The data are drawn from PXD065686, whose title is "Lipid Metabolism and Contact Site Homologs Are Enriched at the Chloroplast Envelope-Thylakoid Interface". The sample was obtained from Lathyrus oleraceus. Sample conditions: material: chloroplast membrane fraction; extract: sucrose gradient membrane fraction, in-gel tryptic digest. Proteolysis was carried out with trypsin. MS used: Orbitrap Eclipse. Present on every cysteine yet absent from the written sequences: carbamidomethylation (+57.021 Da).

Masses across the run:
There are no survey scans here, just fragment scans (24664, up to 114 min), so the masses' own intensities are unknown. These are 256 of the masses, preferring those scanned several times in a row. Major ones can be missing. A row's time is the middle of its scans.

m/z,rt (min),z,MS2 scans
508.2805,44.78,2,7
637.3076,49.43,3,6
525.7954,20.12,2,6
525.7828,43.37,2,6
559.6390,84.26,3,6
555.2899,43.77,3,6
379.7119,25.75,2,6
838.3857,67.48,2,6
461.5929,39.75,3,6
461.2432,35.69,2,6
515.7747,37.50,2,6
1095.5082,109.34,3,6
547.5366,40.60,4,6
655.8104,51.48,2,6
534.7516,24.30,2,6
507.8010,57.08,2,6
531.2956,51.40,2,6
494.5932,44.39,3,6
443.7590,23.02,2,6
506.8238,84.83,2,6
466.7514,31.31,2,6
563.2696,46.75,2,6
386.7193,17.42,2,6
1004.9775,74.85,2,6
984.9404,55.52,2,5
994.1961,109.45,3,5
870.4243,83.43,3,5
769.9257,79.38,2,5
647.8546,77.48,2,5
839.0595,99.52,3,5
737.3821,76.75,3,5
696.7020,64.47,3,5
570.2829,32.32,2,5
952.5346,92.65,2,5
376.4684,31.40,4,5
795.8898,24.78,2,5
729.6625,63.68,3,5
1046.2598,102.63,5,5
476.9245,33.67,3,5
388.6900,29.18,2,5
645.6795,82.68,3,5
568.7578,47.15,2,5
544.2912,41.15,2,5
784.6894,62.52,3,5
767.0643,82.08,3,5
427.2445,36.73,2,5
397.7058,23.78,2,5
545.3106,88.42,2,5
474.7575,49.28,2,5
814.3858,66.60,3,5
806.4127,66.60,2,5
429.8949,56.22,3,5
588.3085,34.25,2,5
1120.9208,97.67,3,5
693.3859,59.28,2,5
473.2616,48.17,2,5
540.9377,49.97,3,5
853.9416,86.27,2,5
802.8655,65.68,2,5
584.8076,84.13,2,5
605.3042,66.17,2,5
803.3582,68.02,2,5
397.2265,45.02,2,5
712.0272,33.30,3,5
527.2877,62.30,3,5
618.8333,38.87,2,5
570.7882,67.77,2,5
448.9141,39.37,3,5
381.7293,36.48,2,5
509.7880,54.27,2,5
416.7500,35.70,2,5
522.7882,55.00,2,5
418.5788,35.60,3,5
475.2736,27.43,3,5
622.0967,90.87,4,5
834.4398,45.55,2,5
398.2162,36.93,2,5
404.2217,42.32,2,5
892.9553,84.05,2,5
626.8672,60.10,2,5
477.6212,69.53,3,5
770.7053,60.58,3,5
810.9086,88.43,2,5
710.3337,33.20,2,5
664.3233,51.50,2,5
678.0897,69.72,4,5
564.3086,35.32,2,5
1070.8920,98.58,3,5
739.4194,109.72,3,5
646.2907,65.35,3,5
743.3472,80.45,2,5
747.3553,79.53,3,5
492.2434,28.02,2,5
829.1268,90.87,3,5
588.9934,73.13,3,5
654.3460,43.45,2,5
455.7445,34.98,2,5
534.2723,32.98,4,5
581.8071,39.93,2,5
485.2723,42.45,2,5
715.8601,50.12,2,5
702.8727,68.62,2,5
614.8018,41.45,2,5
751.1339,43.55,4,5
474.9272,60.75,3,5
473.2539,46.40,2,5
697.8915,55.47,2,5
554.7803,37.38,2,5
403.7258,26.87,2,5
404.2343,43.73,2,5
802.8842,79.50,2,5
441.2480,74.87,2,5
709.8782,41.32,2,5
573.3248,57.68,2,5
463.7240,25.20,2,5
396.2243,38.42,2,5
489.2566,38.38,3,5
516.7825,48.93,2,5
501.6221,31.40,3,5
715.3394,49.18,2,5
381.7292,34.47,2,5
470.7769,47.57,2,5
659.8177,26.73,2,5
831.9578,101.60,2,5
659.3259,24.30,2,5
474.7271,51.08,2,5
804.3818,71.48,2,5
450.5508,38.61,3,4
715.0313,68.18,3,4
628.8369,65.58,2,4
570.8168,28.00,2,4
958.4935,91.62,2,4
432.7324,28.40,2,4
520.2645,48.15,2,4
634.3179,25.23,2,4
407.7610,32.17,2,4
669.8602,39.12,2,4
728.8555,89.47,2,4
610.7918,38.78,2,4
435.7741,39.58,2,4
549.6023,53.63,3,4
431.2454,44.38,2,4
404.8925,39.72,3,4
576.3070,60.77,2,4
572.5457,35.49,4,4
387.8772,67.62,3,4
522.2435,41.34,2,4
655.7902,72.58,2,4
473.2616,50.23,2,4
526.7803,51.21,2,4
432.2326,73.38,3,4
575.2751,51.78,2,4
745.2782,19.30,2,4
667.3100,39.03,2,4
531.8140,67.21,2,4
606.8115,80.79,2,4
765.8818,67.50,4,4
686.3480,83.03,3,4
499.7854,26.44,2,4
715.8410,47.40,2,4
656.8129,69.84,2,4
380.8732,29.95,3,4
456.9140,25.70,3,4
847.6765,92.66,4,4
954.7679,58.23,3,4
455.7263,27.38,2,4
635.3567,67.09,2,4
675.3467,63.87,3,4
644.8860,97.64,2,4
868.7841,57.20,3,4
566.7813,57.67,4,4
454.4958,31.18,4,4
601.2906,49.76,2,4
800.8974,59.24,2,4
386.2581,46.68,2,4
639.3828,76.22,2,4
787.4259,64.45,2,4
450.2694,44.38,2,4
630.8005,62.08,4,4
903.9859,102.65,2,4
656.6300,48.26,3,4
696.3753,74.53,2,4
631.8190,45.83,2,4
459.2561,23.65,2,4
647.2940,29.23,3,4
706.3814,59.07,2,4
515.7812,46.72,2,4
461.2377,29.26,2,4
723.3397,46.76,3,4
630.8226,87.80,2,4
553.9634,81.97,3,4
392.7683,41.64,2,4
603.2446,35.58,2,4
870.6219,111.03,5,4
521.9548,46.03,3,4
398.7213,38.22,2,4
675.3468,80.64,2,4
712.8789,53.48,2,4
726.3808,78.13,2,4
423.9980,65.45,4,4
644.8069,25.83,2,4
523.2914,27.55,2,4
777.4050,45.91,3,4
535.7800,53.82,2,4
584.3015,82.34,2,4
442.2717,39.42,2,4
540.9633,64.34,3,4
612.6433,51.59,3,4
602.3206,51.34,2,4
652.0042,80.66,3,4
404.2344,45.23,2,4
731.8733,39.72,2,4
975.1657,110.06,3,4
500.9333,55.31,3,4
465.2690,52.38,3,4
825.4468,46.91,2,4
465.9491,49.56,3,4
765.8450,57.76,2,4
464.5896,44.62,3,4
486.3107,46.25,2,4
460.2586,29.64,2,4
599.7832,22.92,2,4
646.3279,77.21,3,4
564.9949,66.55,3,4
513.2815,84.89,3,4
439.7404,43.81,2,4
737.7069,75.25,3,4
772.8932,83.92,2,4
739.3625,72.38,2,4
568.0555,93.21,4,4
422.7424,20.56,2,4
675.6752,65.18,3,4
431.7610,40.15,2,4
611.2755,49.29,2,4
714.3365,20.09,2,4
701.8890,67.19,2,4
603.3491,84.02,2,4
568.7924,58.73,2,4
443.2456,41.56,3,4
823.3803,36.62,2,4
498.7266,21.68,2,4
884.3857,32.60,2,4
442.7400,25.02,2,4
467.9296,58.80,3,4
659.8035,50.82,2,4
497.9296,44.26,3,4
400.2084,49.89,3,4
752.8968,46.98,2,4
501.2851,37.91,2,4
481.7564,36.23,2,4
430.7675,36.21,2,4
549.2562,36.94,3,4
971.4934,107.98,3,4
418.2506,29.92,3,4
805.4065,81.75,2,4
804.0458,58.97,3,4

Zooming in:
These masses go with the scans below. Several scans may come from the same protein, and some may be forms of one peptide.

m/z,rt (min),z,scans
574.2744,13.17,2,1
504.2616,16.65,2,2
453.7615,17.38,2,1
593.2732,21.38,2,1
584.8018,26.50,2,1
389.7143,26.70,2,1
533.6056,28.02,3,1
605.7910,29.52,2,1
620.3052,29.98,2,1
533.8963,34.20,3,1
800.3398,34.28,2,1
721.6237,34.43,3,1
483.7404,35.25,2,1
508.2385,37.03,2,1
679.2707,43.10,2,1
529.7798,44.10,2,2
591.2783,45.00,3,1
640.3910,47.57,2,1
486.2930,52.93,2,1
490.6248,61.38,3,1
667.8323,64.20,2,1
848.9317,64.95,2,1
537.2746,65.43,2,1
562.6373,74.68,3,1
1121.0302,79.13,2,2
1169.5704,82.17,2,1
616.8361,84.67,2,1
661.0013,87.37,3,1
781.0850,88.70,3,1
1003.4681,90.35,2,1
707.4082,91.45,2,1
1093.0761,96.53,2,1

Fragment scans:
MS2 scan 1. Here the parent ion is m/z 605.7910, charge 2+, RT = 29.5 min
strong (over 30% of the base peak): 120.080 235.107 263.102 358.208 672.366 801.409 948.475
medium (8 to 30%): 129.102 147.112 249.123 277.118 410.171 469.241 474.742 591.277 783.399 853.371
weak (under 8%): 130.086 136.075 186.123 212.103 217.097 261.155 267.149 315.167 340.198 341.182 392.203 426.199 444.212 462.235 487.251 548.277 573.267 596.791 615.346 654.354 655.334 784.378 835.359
Matches:
1. DFFEGKEPNK 0.99
Fragment assignments:
  120.080 imm F
  129.102 y1-H2O
  130.086 y1-NH3
  147.112 y1
  186.123 int GK
  212.103 int PN
  235.107 a2
  249.123 int FE-CO
  261.155 y2
  263.102 b2
  277.118 int FE
  315.167 int EGK
  340.198 y3-H2O
  341.182 y3-NH3
  358.208 y3
  392.203 y7-H2O^2+
  410.171 b3
  444.212 int EGKE
  462.235 int FEGK
  469.241 y4-H2O
  474.742 y8^2+
  487.251 y4
  548.277 y9^2+
  596.791 parent-H2O^2+
  615.346 y5
  654.354 y6-H2O
  655.334 y6-NH3
  672.366 y6
  783.399 y7-H2O
  784.378 y7-NH3
  801.409 y7
  835.359 b7-H2O
  853.371 b7
  948.475 y8

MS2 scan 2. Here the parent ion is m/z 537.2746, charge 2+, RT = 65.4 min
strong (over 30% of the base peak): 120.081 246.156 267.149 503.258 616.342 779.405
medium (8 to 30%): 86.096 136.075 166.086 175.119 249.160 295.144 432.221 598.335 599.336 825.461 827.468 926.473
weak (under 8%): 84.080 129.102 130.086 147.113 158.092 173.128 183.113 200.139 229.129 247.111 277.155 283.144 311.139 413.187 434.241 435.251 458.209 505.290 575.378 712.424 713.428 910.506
Matches:
1. FFYLAADAR 0.99
Fragment assignments:
  86.096 imm L/I
  120.081 imm F
  136.075 imm Y
  158.092 y1-NH3
  175.119 y1
  229.129 y2-NH3
  246.156 y2
  249.160 int YL-CO
  267.149 a2
  277.155 int YL
  283.144 int FY-CO
  295.144 b2
  311.139 int FY
  432.221 y4
  458.209 b3
  503.258 y5
  598.335 y6-H2O
  616.342 y6
  779.405 y7
  926.473 y8

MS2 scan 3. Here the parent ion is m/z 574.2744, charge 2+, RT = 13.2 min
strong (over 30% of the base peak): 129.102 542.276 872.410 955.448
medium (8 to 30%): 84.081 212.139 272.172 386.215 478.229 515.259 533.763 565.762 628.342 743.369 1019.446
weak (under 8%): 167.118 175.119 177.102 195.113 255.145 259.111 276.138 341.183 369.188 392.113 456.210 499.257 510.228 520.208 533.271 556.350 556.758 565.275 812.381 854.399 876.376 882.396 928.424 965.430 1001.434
Matches:
1. KM[+15.9949]EDLENPR 0.99
Fragment assignments:
  84.081 imm K-NH3
  175.119 y1
  212.139 b2-CH4SO
  255.145 y2-NH3
  259.111 b2-NH3
  272.172 y2
  276.138 b2
  341.183 b3-CH4SO
  369.188 y3-NH3
  386.215 y3
  392.113 int M[+15.9949]ED
  456.210 b4-CH4SO
  478.229 y8-CH4SO^2+
  510.228 y8^2+
  515.259 y4
  520.208 b4
  542.276 parent-CH4SO^2+
  565.275 parent-H2O^2+
  565.762 parent-NH3^2+
  628.342 y5
  743.369 y6
  812.381 b7-CH4SO
  854.399 y7-H2O
  872.410 y7
  876.376 b7
  955.448 y8-CH4SO
  1001.434 y8-H2O
  1019.446 y8

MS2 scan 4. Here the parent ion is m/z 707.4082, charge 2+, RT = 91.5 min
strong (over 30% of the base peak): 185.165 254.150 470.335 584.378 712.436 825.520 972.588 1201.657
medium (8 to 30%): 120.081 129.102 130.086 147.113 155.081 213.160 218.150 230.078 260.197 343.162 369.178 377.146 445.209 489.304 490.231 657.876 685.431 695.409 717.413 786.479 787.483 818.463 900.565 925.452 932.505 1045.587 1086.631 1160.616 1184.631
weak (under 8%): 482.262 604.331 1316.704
Matches:
1. VLN[+0.9840]NFLQNPLLK 0.95
Fragment assignments:
  120.081 imm F
  129.102 y1-H2O
  130.086 y1-NH3
  147.113 y1
  185.165 a2
  213.160 b2
  230.078 int N[+0.9840]N
  260.197 y2
  343.162 int LN[+0.9840]N
  377.146 int N[+0.9840]NF
  470.335 y4
  490.231 int LN[+0.9840]NF
  584.378 y5
  657.876 y11^2+
  695.409 y6-NH3
  712.436 y6
  825.520 y7
  972.588 y8
  1086.631 y9
  1184.631 y10-NH3
  1201.657 y10

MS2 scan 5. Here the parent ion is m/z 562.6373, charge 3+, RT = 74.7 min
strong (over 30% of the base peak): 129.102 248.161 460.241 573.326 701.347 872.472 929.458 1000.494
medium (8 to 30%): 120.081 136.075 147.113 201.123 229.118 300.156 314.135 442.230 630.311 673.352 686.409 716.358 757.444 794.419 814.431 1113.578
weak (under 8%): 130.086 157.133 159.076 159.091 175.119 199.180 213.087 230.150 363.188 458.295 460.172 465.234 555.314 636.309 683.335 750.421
Matches:
1. KLGESDAIDALLPDTK 0.99
Fragment assignments:
  129.102 y1-H2O
  130.086 y1-NH3
  147.113 y1
  201.123 int ID-CO
  213.087 int PD
  229.118 int ID
  230.150 y2-H2O
  248.161 y2
  300.156 int LGE
  314.135 int PDT
  363.188 y3
  442.230 y4-H2O
  460.241 y4
  465.234 b9^2+
  555.314 y5-H2O
  573.326 y5
  630.311 b6
  673.352 a7
  683.335 b7-H2O
  686.409 y6
  701.347 b7
  757.444 y7
  814.431 b8
  872.472 y8
  929.458 b9
  1000.494 b10
  1113.578 b11

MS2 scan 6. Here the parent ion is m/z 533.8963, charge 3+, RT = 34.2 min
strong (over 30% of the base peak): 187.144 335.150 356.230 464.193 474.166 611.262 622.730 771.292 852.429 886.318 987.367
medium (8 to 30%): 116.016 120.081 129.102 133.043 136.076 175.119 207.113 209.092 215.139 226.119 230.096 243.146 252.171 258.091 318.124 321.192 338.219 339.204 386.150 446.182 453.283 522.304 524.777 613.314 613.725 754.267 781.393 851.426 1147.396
Matches:
1. NKLPCTDCFECR 0.99
Fragment assignments:
  120.081 imm F
  133.043 imm C(cam)
  175.119 y1
  226.119 b2-NH3
  230.096 int PC-CO
  243.146 b2
  258.091 int PC
  318.124 y2-NH3
  335.150 y2
  338.219 b3-H2O
  339.204 b3-NH3
  356.230 b3
  386.150 y5^2+
  446.182 y3-H2O
  453.283 b4
  464.193 y3
  474.166 int PCTD
  611.262 y4
  613.314 b5
  613.725 y9-H2O^2+
  622.730 y9^2+
  754.267 y5-NH3
  771.292 y5
  886.318 y6
  987.367 y7
  1147.396 y8

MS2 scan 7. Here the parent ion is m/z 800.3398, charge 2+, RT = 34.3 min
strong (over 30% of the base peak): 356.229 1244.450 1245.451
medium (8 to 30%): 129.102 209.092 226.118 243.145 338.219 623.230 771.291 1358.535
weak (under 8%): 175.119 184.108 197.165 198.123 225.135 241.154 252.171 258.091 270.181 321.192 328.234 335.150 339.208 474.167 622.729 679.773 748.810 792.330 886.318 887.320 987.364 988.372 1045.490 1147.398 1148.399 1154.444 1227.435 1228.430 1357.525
Same neutral mass as scan 6, at another charge and at about the same time. The peaks in common include that scan's b3, y1, y2, y5, y6, y7, y8 and y9^2+.
Matches:
1. NKLPCTDCFECR 0.99
Fragment assignments:
  175.119 y1
  225.135 b2-H2O
  226.118 b2-NH3
  243.145 b2
  258.091 int PC
  328.234 a3
  335.150 y2
  338.219 b3-H2O
  356.229 b3
  474.167 int PCTD
  622.729 y9^2+
  771.291 y5
  886.318 y6
  987.364 y7
  988.372 y7 isotope
  1147.398 y8
  1244.450 y9
  1357.525 y10

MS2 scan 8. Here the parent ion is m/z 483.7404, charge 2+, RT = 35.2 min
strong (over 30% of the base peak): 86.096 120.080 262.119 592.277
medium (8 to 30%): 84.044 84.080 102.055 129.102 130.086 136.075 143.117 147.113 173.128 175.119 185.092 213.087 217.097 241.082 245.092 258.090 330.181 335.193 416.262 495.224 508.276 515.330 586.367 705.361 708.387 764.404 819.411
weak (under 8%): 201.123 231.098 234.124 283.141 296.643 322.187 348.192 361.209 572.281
Matches:
1. FNIPCSTK 0.99
Fragment assignments:
  84.080 imm K-NH3
  86.096 imm L/I
  120.080 imm F
  129.102 y1-H2O
  130.086 y1-NH3
  147.113 y1
  234.124 a2
  245.092 b2-NH3
  258.090 int PC
  262.119 b2
  296.643 y5^2+
  335.193 y3
  495.224 y4
  592.277 y5
  705.361 y6
  819.411 y7

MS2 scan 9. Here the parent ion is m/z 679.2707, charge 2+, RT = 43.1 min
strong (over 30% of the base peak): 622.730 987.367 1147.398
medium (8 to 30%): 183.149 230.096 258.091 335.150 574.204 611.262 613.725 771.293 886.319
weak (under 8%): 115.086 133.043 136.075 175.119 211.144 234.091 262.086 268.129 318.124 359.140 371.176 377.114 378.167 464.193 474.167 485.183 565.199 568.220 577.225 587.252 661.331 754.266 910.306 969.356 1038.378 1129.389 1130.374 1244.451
Compared with scan 7, the neutral mass is about 242.14 Da lighter. The peaks in common include scan 7's y1, y2, y5, y6, y7, y8, y9 and y9^2+.
Matches:
1. LPCTDCFECR 0.99
Fragment assignments:
  133.043 imm C(cam)
  175.119 y1
  183.149 a2
  211.144 b2
  230.096 int PC-CO
  234.091 int CT-CO
  258.091 int PC
  262.086 int CT
  318.124 y2-NH3
  335.150 y2
  359.140 int PCT
  371.176 b3
  377.114 int CTD
  464.193 y3
  474.167 int PCTD
  485.183 y7-H2O^2+
  565.199 y8-H2O^2+
  574.204 y8^2+
  587.252 b5
  611.262 y4
  613.725 y9-H2O^2+
  622.730 y9^2+
  754.266 y5-NH3
  771.293 y5
  886.319 y6
  969.356 y7-H2O
  987.367 y7
  1129.389 y8-H2O
  1130.374 y8-NH3
  1147.398 y8
  1244.451 y9

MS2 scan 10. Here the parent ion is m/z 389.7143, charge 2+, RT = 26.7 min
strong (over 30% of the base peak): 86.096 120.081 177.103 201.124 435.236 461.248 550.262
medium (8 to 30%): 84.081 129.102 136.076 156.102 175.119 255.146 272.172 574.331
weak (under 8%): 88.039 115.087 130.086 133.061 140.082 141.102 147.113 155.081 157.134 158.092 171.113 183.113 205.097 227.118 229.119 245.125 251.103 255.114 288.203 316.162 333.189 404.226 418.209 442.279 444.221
Matches:
1. GFIGAASR 0.99
Fragment assignments:
  86.096 imm L/I
  120.081 imm F
  158.092 y1-NH3
  171.113 int IG
  175.119 y1
  177.103 a2
  205.097 b2
  245.125 y2-NH3
  316.162 y3-NH3
  333.189 y3
  404.226 y4
  444.221 y5-NH3
  461.248 y5
  574.331 y6

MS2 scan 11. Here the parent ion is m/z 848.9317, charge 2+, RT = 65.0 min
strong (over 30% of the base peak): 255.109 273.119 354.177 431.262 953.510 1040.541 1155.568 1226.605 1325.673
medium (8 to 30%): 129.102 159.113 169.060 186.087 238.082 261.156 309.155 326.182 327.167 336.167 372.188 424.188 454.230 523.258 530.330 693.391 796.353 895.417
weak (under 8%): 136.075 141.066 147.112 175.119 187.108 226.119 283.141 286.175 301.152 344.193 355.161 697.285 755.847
Matches:
1. ANSVVADSPYYVGLNK 0.99
Fragment assignments:
  129.102 y1-H2O
  136.075 imm Y
  147.112 y1
  159.113 int SV-CO
  169.060 b2-NH3
  186.087 b2
  187.108 int SV
  255.109 b3-H2O
  261.156 y2
  273.119 b3
  283.141 int NSV-H2O
  286.175 int SVV
  301.152 int NSV
  344.193 a4
  354.177 b4-H2O
  355.161 b4-NH3
  372.188 b4
  424.188 int PYY
  431.262 y4
  454.230 b5-NH3
  523.258 int PYYV
  530.330 y5
  693.391 y6
  953.510 y8
  1040.541 y9
  1155.568 y10
  1226.605 y11
  1325.673 y12

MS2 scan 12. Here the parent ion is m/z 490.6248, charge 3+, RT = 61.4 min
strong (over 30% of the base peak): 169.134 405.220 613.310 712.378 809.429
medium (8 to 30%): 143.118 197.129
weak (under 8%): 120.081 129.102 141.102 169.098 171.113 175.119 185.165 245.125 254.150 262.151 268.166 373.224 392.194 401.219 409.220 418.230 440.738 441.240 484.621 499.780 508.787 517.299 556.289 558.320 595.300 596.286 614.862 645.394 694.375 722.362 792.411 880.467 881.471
Matches:
1. QILVEELKVPSSK 0.99
Fragment assignments:
  129.102 y1-H2O
  418.230 y4
  484.621 parent-H2O^3+
  499.780 y9-H2O^2+
  508.787 y9^2+
  517.299 y5
  558.320 y10^2+
  614.862 y11^2+
  645.394 y6
  694.375 b6-H2O
Further peaks fit a co-eluting peptide: VAPVGFFSR [z=2] - b2 171.113, y1 175.119, y2 262.151, b3 268.166, y3 409.220, y4 556.289, y5 613.310, y6 712.378, y7 809.429, y8 880.467

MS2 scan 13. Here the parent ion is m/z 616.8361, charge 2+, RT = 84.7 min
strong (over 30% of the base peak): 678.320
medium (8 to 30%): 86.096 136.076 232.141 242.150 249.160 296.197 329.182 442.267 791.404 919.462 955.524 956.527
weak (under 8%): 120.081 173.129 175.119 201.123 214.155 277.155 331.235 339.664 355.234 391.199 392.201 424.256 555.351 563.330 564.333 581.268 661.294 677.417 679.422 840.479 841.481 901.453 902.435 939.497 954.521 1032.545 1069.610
Matches:
1. LSIQLPSFDGR 0.99
Fragment assignments:
  86.096 imm L/I
  120.081 imm F
  173.129 a2
  175.119 y1
  201.123 b2
  214.155 int IQ-CO
  232.141 y2
  242.150 int IQ
  296.197 b3-H2O
  329.182 int SIQ
  339.664 y6^2+
  355.234 int IQL
  424.256 b4-H2O
  442.267 b4
  555.351 b5
  581.268 y5
  661.294 y6-NH3
  678.320 y6
  791.404 y7
  901.453 y8-H2O
  902.435 y8-NH3
  919.462 y8
  1032.545 y9

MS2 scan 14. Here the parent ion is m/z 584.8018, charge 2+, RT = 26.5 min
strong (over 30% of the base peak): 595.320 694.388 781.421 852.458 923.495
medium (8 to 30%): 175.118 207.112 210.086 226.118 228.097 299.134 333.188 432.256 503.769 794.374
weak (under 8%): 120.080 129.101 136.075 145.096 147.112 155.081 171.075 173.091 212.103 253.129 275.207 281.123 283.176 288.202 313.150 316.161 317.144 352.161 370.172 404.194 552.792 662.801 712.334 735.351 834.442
Matches:
1. GSTAASVYVSAR 0.99
Fragment assignments:
  136.075 imm Y
  145.096 int TA-CO
  155.081 int TA-H2O
  173.091 int TA
  175.118 y1
  228.097 b3-H2O
  299.134 b4-H2O
  316.161 y3-NH3
  317.144 b4
  333.188 y3
  370.172 b5-H2O
  432.256 y4
  503.769 y10-H2O^2+
  595.320 y5
  694.388 y6
  781.421 y7
  834.442 y8-H2O
  852.458 y8
  923.495 y9

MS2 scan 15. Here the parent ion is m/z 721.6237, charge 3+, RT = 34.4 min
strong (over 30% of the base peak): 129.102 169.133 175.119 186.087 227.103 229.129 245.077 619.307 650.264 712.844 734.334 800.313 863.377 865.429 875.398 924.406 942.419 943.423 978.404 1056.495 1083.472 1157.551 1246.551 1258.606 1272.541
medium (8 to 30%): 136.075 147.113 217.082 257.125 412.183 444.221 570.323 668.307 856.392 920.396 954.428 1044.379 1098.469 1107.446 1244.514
Matches:
1. AGGAPEGGASGEDEDEDSRDEL 0.90
Fragment assignments:
  186.087 b3
  229.129 a4
  257.125 b4
  412.183 int PEGGA
  619.307 y5
  668.307 b9
  734.334 y6
  863.377 y7
  978.404 y8
  1107.446 y9

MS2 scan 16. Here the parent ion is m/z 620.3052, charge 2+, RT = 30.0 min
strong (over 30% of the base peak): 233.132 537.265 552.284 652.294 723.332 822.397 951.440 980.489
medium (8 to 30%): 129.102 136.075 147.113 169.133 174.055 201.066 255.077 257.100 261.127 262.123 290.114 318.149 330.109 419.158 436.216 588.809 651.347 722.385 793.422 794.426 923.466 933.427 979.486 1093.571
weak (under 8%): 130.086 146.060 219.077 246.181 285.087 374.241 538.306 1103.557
Matches:
1. M[+15.9949]LGEAANYQVK 0.99
Fragment assignments:
  129.102 y1-H2O
  130.086 y1-NH3
  136.075 imm Y
  147.113 y1
  233.132 a2
  246.181 y2
  261.127 b2
  318.149 b3
  374.241 y3
  651.347 y5
  722.385 y6
  793.422 y7
  979.486 y9

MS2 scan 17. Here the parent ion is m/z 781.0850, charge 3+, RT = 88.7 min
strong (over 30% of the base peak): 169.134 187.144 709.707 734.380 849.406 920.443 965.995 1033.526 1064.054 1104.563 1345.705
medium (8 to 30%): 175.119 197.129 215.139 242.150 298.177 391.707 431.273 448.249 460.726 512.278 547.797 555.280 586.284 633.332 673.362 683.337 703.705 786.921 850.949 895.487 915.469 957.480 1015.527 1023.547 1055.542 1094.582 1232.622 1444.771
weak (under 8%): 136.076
Matches:
1. TIPVTEQQVLQAIADTSDQKR 0.99
Fragment assignments:
  175.119 y1
  187.144 a2
  197.129 b2-H2O
  215.139 b2
  242.150 int LQ
  298.177 int PVT
  431.273 y3
  460.726 y8^2+
  555.280 int PVTEQ
  633.332 y5
  673.362 y12^2+
  683.337 int PVTEQQ
  709.707 y19^3+
  734.380 y6
  786.921 y14^2+
  849.406 y7
  850.949 y15^2+
  915.469 y16^2+
  920.443 y8
  957.480 y17-NH3^2+
  965.995 y17^2+
  1015.527 y18^2+
  1033.526 y9
  1055.542 y19-NH3^2+
  1064.054 y19^2+
  1104.563 y10
  1232.622 y11
  1345.705 y12
  1444.771 y13

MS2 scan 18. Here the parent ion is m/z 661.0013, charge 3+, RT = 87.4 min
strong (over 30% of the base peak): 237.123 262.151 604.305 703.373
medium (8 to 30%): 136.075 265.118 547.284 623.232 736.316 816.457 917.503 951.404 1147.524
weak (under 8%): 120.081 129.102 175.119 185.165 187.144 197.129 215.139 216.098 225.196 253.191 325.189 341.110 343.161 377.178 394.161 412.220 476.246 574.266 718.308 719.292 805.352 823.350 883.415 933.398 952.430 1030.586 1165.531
Matches:
1. TYENDLSQLTLVGAVDSR 0.99
Fragment assignments:
  136.075 imm Y
  175.119 y1
  187.144 int LT-CO
  197.129 int LT-H2O
  215.139 int LT
  216.098 int SQ
  237.123 a2
  262.151 y2
  265.118 b2
  343.161 int NDL
  377.178 y3
  394.161 b3
  476.246 y4
  547.284 y5
  604.305 y6
  623.232 b5
  703.373 y7
  718.308 b6-H2O
  719.292 b6-NH3
  736.316 b6
  816.457 y8
  823.350 b7
  917.503 y9
  933.398 b8-H2O
  951.404 b8
  1030.586 y10
  1147.524 b10-H2O
  1165.531 b10

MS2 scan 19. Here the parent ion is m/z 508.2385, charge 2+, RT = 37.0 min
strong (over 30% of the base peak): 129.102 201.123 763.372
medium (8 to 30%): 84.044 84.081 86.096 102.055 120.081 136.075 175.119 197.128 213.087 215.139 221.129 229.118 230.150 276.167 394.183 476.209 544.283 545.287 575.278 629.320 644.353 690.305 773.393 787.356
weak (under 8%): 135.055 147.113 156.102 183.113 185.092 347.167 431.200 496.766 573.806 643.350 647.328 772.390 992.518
Matches:
1. DLPDVEGDR 0.99
Fragment assignments:
  84.044 imm E-H2O
  86.096 imm L/I
  102.055 imm E
  175.119 y1
  185.092 int PD-CO
  201.123 a2
  213.087 int PD
  229.118 b2
  347.167 y3
  394.183 y7^2+
  476.209 y4
  575.278 y5
  690.305 y6
  787.356 y7

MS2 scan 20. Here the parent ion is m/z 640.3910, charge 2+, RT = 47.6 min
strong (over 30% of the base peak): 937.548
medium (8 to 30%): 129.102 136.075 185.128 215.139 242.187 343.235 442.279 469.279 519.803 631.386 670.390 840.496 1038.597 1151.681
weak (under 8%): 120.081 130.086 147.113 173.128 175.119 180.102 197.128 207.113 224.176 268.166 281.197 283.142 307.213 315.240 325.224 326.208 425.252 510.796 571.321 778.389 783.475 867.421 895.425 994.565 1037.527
Matches:
1. KLTPGIVEPGLR 0.99
Fragment assignments:
  175.119 y1
  197.128 int LT-H2O
  215.139 int LT
  224.176 b2-H2O
  242.187 b2
  268.166 int PGI
  315.240 a3
  325.224 b3-H2O
  326.208 b3-NH3
  343.235 b3
  425.252 y4-NH3
  442.279 y4
  469.279 y9^2+
  510.796 y10-H2O^2+
  519.803 y10^2+
  571.321 y5
  631.386 parent-H2O^2+
  670.390 y6
  783.475 y7
  840.496 y8
  937.548 y9
  1038.597 y10
  1151.681 y11

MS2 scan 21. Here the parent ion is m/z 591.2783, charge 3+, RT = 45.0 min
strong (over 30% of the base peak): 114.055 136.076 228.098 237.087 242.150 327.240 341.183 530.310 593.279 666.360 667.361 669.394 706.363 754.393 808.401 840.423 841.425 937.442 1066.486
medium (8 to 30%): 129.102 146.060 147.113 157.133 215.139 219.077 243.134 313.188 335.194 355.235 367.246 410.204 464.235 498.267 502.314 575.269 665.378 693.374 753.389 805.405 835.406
Matches:
1. HQQM[+15.9949]IEELVEENEK 0.55
2. DASGYITIDEISQACK isolated at M+1 0.05
3. other 0.40
More than one peptide fits the precursor and some of the fragments.
Fragment assignments for the first candidate:
  129.102 y1-H2O
  147.113 y1
Further peaks fit a co-eluting peptide: RPIYYDEEIEESTK [z=3] - y3 335.194, b3 367.246, y4 464.235, b4 530.310, y5 593.279, b5 693.374, y6 706.363, b6 808.401, y7 835.406, b7 937.442, b8 1066.486

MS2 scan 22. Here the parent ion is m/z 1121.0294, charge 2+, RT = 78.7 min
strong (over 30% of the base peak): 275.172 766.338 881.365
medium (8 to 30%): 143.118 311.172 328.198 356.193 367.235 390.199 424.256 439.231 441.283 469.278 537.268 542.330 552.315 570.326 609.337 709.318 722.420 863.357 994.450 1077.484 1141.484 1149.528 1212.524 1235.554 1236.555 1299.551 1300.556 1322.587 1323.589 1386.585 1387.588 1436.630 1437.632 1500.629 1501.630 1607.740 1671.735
Matches: no confident match
Several fragments fit a peptide of similar m/z: GLAGGLTGLNSSAM[+15.9949]IDGGDFDGAK [z=2] - y3 275.172, b5 356.193, y4 390.199, b6 469.278, y5 537.268, b7 570.326, y7 709.318, y8 766.338, y9 881.365, y10 994.450, y11 1141.484, y12 1212.524, y13 1299.551, y14 1386.585, y15 1500.629

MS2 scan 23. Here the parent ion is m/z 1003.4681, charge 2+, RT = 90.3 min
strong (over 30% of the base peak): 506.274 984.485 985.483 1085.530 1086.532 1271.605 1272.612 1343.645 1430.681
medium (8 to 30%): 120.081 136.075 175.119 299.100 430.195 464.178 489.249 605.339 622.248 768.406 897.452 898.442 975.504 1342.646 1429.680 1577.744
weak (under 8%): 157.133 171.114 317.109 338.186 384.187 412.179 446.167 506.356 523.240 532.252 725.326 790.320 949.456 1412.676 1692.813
Matches:
1. IGGSDFSAWTSEYVPAYR 0.99
Fragment assignments:
  120.081 imm F
  136.075 imm Y
  171.114 b2
  175.119 y1
  317.109 int GGSD
  338.186 y2
  412.179 b5-H2O
  430.195 b5
  489.249 y4-NH3
  506.274 y4
  605.339 y5
  768.406 y6
  897.452 y7
  984.485 y8
  985.483 y8 isotope
  1085.530 y9
  1086.532 y9 isotope
  1271.605 y10
  1342.646 y11
  1429.680 y12

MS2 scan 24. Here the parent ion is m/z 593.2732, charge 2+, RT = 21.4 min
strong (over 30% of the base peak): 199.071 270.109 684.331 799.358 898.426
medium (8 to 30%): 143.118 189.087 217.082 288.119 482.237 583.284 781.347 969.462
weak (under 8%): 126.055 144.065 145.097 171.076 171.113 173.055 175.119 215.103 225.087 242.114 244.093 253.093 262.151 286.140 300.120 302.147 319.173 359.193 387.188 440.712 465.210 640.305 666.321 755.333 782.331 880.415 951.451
Matches:
1. DTAVDTTYGSR 0.99
Fragment assignments:
  143.118 int AV-CO
  171.113 int AV
  175.119 y1
  189.087 a2
  199.071 b2-H2O
  215.103 int VD
  217.082 b2
  262.151 y2
  270.109 b3-H2O
  286.140 int AVD
  288.119 b3
  302.147 y3-NH3
  319.173 y3
  359.193 a4
  387.188 b4
  440.712 y8-H2O^2+
  465.210 y4-NH3
  482.237 y4
  583.284 y5
  666.321 y6-H2O
  684.331 y6
  781.347 y7-H2O
  782.331 y7-NH3
  799.358 y7
  880.415 y8-H2O
  898.426 y8
  951.451 y9-H2O
  969.462 y9

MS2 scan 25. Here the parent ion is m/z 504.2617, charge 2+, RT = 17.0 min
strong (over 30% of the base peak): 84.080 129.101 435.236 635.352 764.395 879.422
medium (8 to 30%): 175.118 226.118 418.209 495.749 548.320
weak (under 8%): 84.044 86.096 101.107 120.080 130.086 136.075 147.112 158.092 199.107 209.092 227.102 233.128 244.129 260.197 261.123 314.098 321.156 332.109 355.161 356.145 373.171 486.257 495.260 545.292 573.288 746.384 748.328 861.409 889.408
Matches:
1. KDESLPYR 0.99
Fragment assignments:
  84.044 imm E-H2O
  84.080 imm K-NH3
  86.096 imm L/I
  101.107 a1
  136.075 imm Y
  158.092 y1-NH3
  175.118 y1
  226.118 b2-H2O
  227.102 b2-NH3
  233.128 int PY-CO
  244.129 b2
  261.123 int PY
  314.098 int DES-H2O
  321.156 y2-NH3
  332.109 int DES
  355.161 b3-H2O
  356.145 b3-NH3
  373.171 b3
  418.209 y3-NH3
  435.236 y3
  495.260 parent-H2O^2+
  495.749 parent-NH3^2+
  545.292 a5
  548.320 y4
  573.288 b5
  635.352 y5
  746.384 y6-H2O
  764.395 y6
  861.409 y7-H2O
  879.422 y7

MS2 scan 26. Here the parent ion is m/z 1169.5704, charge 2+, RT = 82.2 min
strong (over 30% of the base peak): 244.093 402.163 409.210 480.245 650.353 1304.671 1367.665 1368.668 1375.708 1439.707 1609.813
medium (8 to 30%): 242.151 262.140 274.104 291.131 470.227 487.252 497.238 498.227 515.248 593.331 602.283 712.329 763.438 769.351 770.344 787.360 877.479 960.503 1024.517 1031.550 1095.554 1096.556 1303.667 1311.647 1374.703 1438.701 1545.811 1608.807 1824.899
Matches:
1. SADQLSQGLAGSQAM[+15.9949]NIGLAFDK 0.99
Fragment assignments:
  242.151 int QL
  244.093 int DQ
  262.140 y2
  274.104 b3
  402.163 b4
  409.210 y3
  480.245 y4
  487.252 a5
  497.238 b5-H2O
  515.248 b5
  593.331 y5
  602.283 b6
  650.353 y6
  712.329 b7-H2O
  763.438 y7
  769.351 b8-H2O
  787.360 b8
  877.479 y8
  1024.517 y9
  1031.550 y10-CH4SO
  1095.554 y10
  1096.556 y10 isotope
  1303.667 y13-CH4SO
  1304.671 y13-CH4SO isotope
  1367.665 y13
  1368.668 y13 isotope
  1374.703 y14-CH4SO
  1375.708 y14-CH4SO isotope
  1438.701 y14
  1439.707 y14 isotope
  1608.807 y16

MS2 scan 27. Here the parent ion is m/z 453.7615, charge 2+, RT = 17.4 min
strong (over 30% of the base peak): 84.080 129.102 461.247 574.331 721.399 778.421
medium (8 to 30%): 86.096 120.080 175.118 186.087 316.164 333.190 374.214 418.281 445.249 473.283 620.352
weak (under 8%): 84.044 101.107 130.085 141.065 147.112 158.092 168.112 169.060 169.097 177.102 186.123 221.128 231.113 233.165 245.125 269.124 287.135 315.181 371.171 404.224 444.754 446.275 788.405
Compared with scan 10, this peptide measures about 128.09 Da heavier. The peaks in common include scan 10's y1, y4 and y5. Shifted by that mass: scan 10's b2 to 333.190 (b3 here).
Matches:
1. KGFIGAASR 0.99
Fragment assignments:
  84.080 imm K-NH3
  86.096 imm L/I
  101.107 a1
  120.080 imm F
  158.092 y1-NH3
  168.112 b2-H2O
  169.097 b2-NH3
  175.118 y1
  186.123 b2
  245.125 y2-NH3
  315.181 b3-H2O
  316.164 b3-NH3
  333.190 b3
  404.224 y4
  418.281 a4
  444.754 parent-H2O^2+
  445.249 parent-NH3^2+
  446.275 b4
  461.247 y5
  574.331 b6
  721.399 y7
  778.421 y8
Further peaks fit a co-eluting peptide: ANTFVAQR [z=2] - b2 186.087, b3 287.135, y3 374.214, y4 473.283, y5 620.352

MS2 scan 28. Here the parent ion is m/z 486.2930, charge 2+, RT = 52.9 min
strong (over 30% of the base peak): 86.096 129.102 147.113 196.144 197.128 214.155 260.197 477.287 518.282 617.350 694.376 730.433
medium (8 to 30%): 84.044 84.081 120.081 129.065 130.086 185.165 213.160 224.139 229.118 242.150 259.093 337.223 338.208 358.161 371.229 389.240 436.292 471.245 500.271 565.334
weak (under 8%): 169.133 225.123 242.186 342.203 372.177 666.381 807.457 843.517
Matches:
1. QILVEELK 0.99
Fragment assignments:
  84.044 imm E-H2O
  84.081 imm K-NH3
  86.096 imm L/I
  129.102 y1-H2O
  130.086 y1-NH3
  147.113 y1
  185.165 int LV-CO
  213.160 int LV
  214.155 a2
  224.139 b2-H2O
  225.123 b2-NH3
  229.118 int VE
  242.150 b2
  242.186 y2-H2O
  259.093 int EE
  260.197 y2
  337.223 b3-H2O
  338.208 b3-NH3
  342.203 int LVE
  358.161 int VEE
  371.229 y3-H2O
  372.177 int EEL
  389.240 y3
  436.292 b4-H2O
  471.245 int LVEE
  477.287 parent-H2O^2+
  500.271 y4-H2O
  518.282 y4
  565.334 b5-H2O
  617.350 y5
  694.376 b6-H2O
  730.433 y6
  807.457 b7-H2O
  843.517 y7

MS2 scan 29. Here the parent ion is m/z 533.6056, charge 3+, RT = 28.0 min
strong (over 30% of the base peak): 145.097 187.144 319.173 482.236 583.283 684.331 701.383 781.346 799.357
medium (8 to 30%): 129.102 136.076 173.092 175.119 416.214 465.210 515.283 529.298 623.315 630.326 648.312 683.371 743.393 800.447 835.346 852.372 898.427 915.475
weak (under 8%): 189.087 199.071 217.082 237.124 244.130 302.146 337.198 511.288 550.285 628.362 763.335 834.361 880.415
Against scan 24, the neutral mass is about 413.26 Da heavier. Recurring here: scan 24's y1, y3, y4, y5, y6, y7 and y8. Moved by the same mass: that scan's b3 to 701.383 (b7 here), b4 to 800.447 (b8 here).
Matches:
1. TAIKDTAVDTTYGSR 0.99
Fragment assignments:
  136.076 imm Y
  145.097 a2
  173.092 b2
  175.119 y1
  189.087 int DT-CO
  199.071 int DT-H2O
  217.082 int DT
  244.130 int KD
  302.146 y3-NH3
  319.173 y3
  416.214 int KDTA
  465.210 y4-NH3
  482.236 y4
  511.288 b5-H2O
  529.298 b5
  550.285 b11-H2O^2+
  583.283 y5
  648.312 y12-H2O^2+
  683.371 b7-H2O
  684.331 y6
  701.383 b7
  781.346 y7-H2O
  799.357 y7
  800.447 b8
  880.415 y8-H2O
  898.427 y8
  915.475 b9

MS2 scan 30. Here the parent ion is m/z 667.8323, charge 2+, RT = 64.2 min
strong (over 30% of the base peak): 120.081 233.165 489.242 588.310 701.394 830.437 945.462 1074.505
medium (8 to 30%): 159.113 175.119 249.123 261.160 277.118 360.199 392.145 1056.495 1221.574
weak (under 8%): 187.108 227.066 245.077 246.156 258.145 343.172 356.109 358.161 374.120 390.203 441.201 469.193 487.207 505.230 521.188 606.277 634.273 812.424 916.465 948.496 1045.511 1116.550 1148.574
Matches:
1. LFEDEIVENAR 0.99
Fragment assignments:
  120.081 imm F
  175.119 y1
  227.066 int ED-H2O
  233.165 a2
  245.077 int ED
  246.156 y2
  249.123 int FE-CO
  261.160 b2
  277.118 int FE
  343.172 y3-NH3
  356.109 int EDE-H2O
  358.161 int DEI
  360.199 y3
  374.120 int EDE
  390.203 b3
  392.145 int FED
  487.207 int EDEI
  489.242 y4
  505.230 b4
  521.188 int FEDE
  588.310 y5
  606.277 a5
  634.273 b5
  701.394 y6
  812.424 y7-H2O
  830.437 y7
  945.462 y8
  1056.495 y9-H2O
  1074.505 y9
  1221.574 y10

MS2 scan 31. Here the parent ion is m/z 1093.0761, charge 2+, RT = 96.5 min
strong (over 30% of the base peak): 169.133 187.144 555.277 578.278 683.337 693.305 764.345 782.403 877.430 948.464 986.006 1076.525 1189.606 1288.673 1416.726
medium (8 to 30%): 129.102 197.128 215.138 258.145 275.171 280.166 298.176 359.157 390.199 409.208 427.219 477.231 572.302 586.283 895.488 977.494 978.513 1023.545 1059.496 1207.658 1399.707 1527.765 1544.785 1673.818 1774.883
Relative to scan 17, the neutral mass is about 156.10 Da lighter. Shared peaks include that scan's b2. Moved by the same mass: that scan's y3 to 275.171 (y2 here), y5 to 477.231 (y4 here), y6 to 578.278 (y5 here), y7 to 693.305 (y6 here), y8 to 764.345 (y7 here).
Matches:
1. TIPVTEQQVLQAIADTSDQK 0.99
Fragment assignments:
  129.102 y1-H2O
  187.144 a2
  197.128 b2-H2O
  215.138 b2
  258.145 y2-NH3
  275.171 y2
  280.166 int PVT-H2O
  298.176 int PVT
  359.157 int TEQ
  390.199 y3
  427.219 int PVTE
  477.231 y4
  555.277 int PVTEQ
  578.278 y5
  683.337 int PVTEQQ
  693.305 y6
  764.345 y7
  877.430 y8
  948.464 y9
  977.494 y18-NH3^2+
  986.006 y18^2+
  1059.496 y10-NH3
  1076.525 y10
  1189.606 y11
  1288.673 y12
  1399.707 y13-NH3
  1416.726 y13
  1527.765 y14-NH3
  1544.785 y14
  1774.883 y16

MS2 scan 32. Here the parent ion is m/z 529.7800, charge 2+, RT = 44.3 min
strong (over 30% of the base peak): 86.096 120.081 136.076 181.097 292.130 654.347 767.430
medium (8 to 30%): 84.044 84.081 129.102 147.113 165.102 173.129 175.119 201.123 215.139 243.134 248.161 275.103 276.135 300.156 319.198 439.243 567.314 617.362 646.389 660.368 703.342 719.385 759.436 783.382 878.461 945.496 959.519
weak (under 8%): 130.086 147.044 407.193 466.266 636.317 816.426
Matches:
1. YQISTFATK 0.99
Fragment assignments:
  84.044 imm Q-NH3
  84.081 imm K-NH3
  86.096 imm L/I
  120.081 imm F
  129.102 y1-H2O
  130.086 y1-NH3
  136.076 imm Y
  147.113 y1
  173.129 int IS-CO
  201.123 int IS
  248.161 y2
  275.103 b2-NH3
  292.130 b2
  319.198 y3
  407.193 int STFA
  439.243 y8-H2O^2+
  466.266 y4
  567.314 y5
  654.347 y6
  767.430 y7
  878.461 y8-NH3

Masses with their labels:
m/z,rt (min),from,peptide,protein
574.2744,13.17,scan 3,KM[+15.9949]EDLENPR,Uncharacterized protein (A0A9D5BQC6)
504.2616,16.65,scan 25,KDESLPYR,Protein PLASTID TRANSCRIPTIONALLY ACTIVE 7 (A0A9D5AF15)
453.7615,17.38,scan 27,KGFIGAASR,Uncharacterized protein (A0A9D4VEK6)
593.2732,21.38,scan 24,DTAVDTTYGSR,Uncharacterized protein (A0A9D4YID1)
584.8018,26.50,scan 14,GSTAASVYVSAR,Aminotransferase acs10 (A0A9D4YJ55)
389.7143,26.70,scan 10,GFIGAASR,Uncharacterized protein (A0A9D4VEK6)
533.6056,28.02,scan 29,TAIKDTAVDTTYGSR,Uncharacterized protein (A0A9D4YID1)
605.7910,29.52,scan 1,DFFEGKEPNK,Luminal-binding protein 4 (A0A9D4ZUR5)
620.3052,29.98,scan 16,M[+15.9949]LGEAANYQVK,Uncharacterized protein (A0A9D4VEK6)
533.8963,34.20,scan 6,NKLPCTDCFECR,Uncharacterized protein (A0A9D4YID1)
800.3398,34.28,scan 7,NKLPCTDCFECR,Uncharacterized protein (A0A9D4YID1)
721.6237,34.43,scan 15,AGGAPEGGASGEDEDEDSRDEL,Luminal-binding protein 4 (A0A9D4ZUR5)
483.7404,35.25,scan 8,FNIPCSTK,Uncharacterized protein (A0A9D4VEK6)
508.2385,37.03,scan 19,DLPDVEGDR,Homogentisate phytyltransferase 2 (A0A9D4W552)
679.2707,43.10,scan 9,LPCTDCFECR,Uncharacterized protein (A0A9D4YID1)
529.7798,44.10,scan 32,YQISTFATK,Homogentisate phytyltransferase 2 (A0A9D4W552)
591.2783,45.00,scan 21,HQQM[+15.9949]IEELVEENEK (uncertain),"Uncharacterized protein (A0A9D4YID1), if the peptide is right"
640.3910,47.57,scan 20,KLTPGIVEPGLR,Uncharacterized protein (A0A9D5BQC6)
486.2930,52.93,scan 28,QILVEELK,Uncharacterized protein (A0A9D4YID1)
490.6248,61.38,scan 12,QILVEELKVPSSK,Uncharacterized protein (A0A9D4YID1)
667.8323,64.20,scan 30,LFEDEIVENAR,Uncharacterized protein (A0A9D5BQC6)
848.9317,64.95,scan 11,ANSVVADSPYYVGLNK,Aminotransferase acs10 (A0A9D4YJ55)
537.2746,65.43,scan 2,FFYLAADAR,Uncharacterized protein (A0A9D4VEK6)
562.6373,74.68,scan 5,KLGESDAIDALLPDTK,Neuronal calcium sensor 1 (A0A9D4W5Z4)
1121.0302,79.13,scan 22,no label,-
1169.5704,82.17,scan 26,SADQLSQGLAGSQAM[+15.9949]NIGLAFDK,Uncharacterized protein (A0A9D4YID1)
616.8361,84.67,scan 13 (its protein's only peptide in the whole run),LSIQLPSFDGR,Bifunctional nuclease 1 (A0A9D4VYX1) (rests on one peptide)
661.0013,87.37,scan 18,TYENDLSQLTLVGAVDSR,Uncharacterized protein (A0A9D5BQC6)
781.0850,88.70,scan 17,TIPVTEQQVLQAIADTSDQKR,Uncharacterized protein (A0A9D5BQC6)
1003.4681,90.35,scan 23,IGGSDFSAWTSEYVPAYR,Uncharacterized protein (A0A9D5BQC6)
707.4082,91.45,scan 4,VLN[+0.9840]NFLQNPLLK,Uncharacterized protein (A0A9D4YID1)
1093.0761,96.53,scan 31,TIPVTEQQVLQAIADTSDQK,Uncharacterized protein (A0A9D5BQC6)

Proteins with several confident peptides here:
- Scans 1 and 15: 2 peptides of Luminal-binding protein 4 (KIW84_070671, A0A9D4ZUR5). These scans cover residues 397-406 and 660-681 of its 681 residues.
- Scans 2, 8, 10, 16 and 27: 5 peptides of Uncharacterized protein (KIW84_070013, A0A9D4VEK6). These scans cover residues 130-138, 159-166, 254-264 and 290-298 of its 358 residues.
- Scans 3, 17, 18, 20, 23, 30 and 31: 7 peptides of Uncharacterized protein (KIW84_015369, A0A9D5BQC6). These scans cover residues 50-70, 76-93, 197-205, 274-284, 320-337 and 574-585 of its 614 residues.
- Scans 4, 6, 7, 9, 12, 24, 26, 28 and 29: 8 peptides of Uncharacterized protein (KIW84_025146, A0A9D4YID1). These scans cover residues 163-200, 204-215, 257-269 and 280-291 of its 297 residues. Scan 21 may belong here too.
- Scans 11 and 14: 2 peptides of Aminotransferase acs10 (KIW84_025281, A0A9D4YJ55). These scans cover residues 70-97 of its 498 residues.
- Scans 19 and 32: 2 peptides of Homogentisate phytyltransferase 2 (KIW84_062457, A0A9D4W552). These scans cover residues 285-293 and 295-303 of its 389 residues.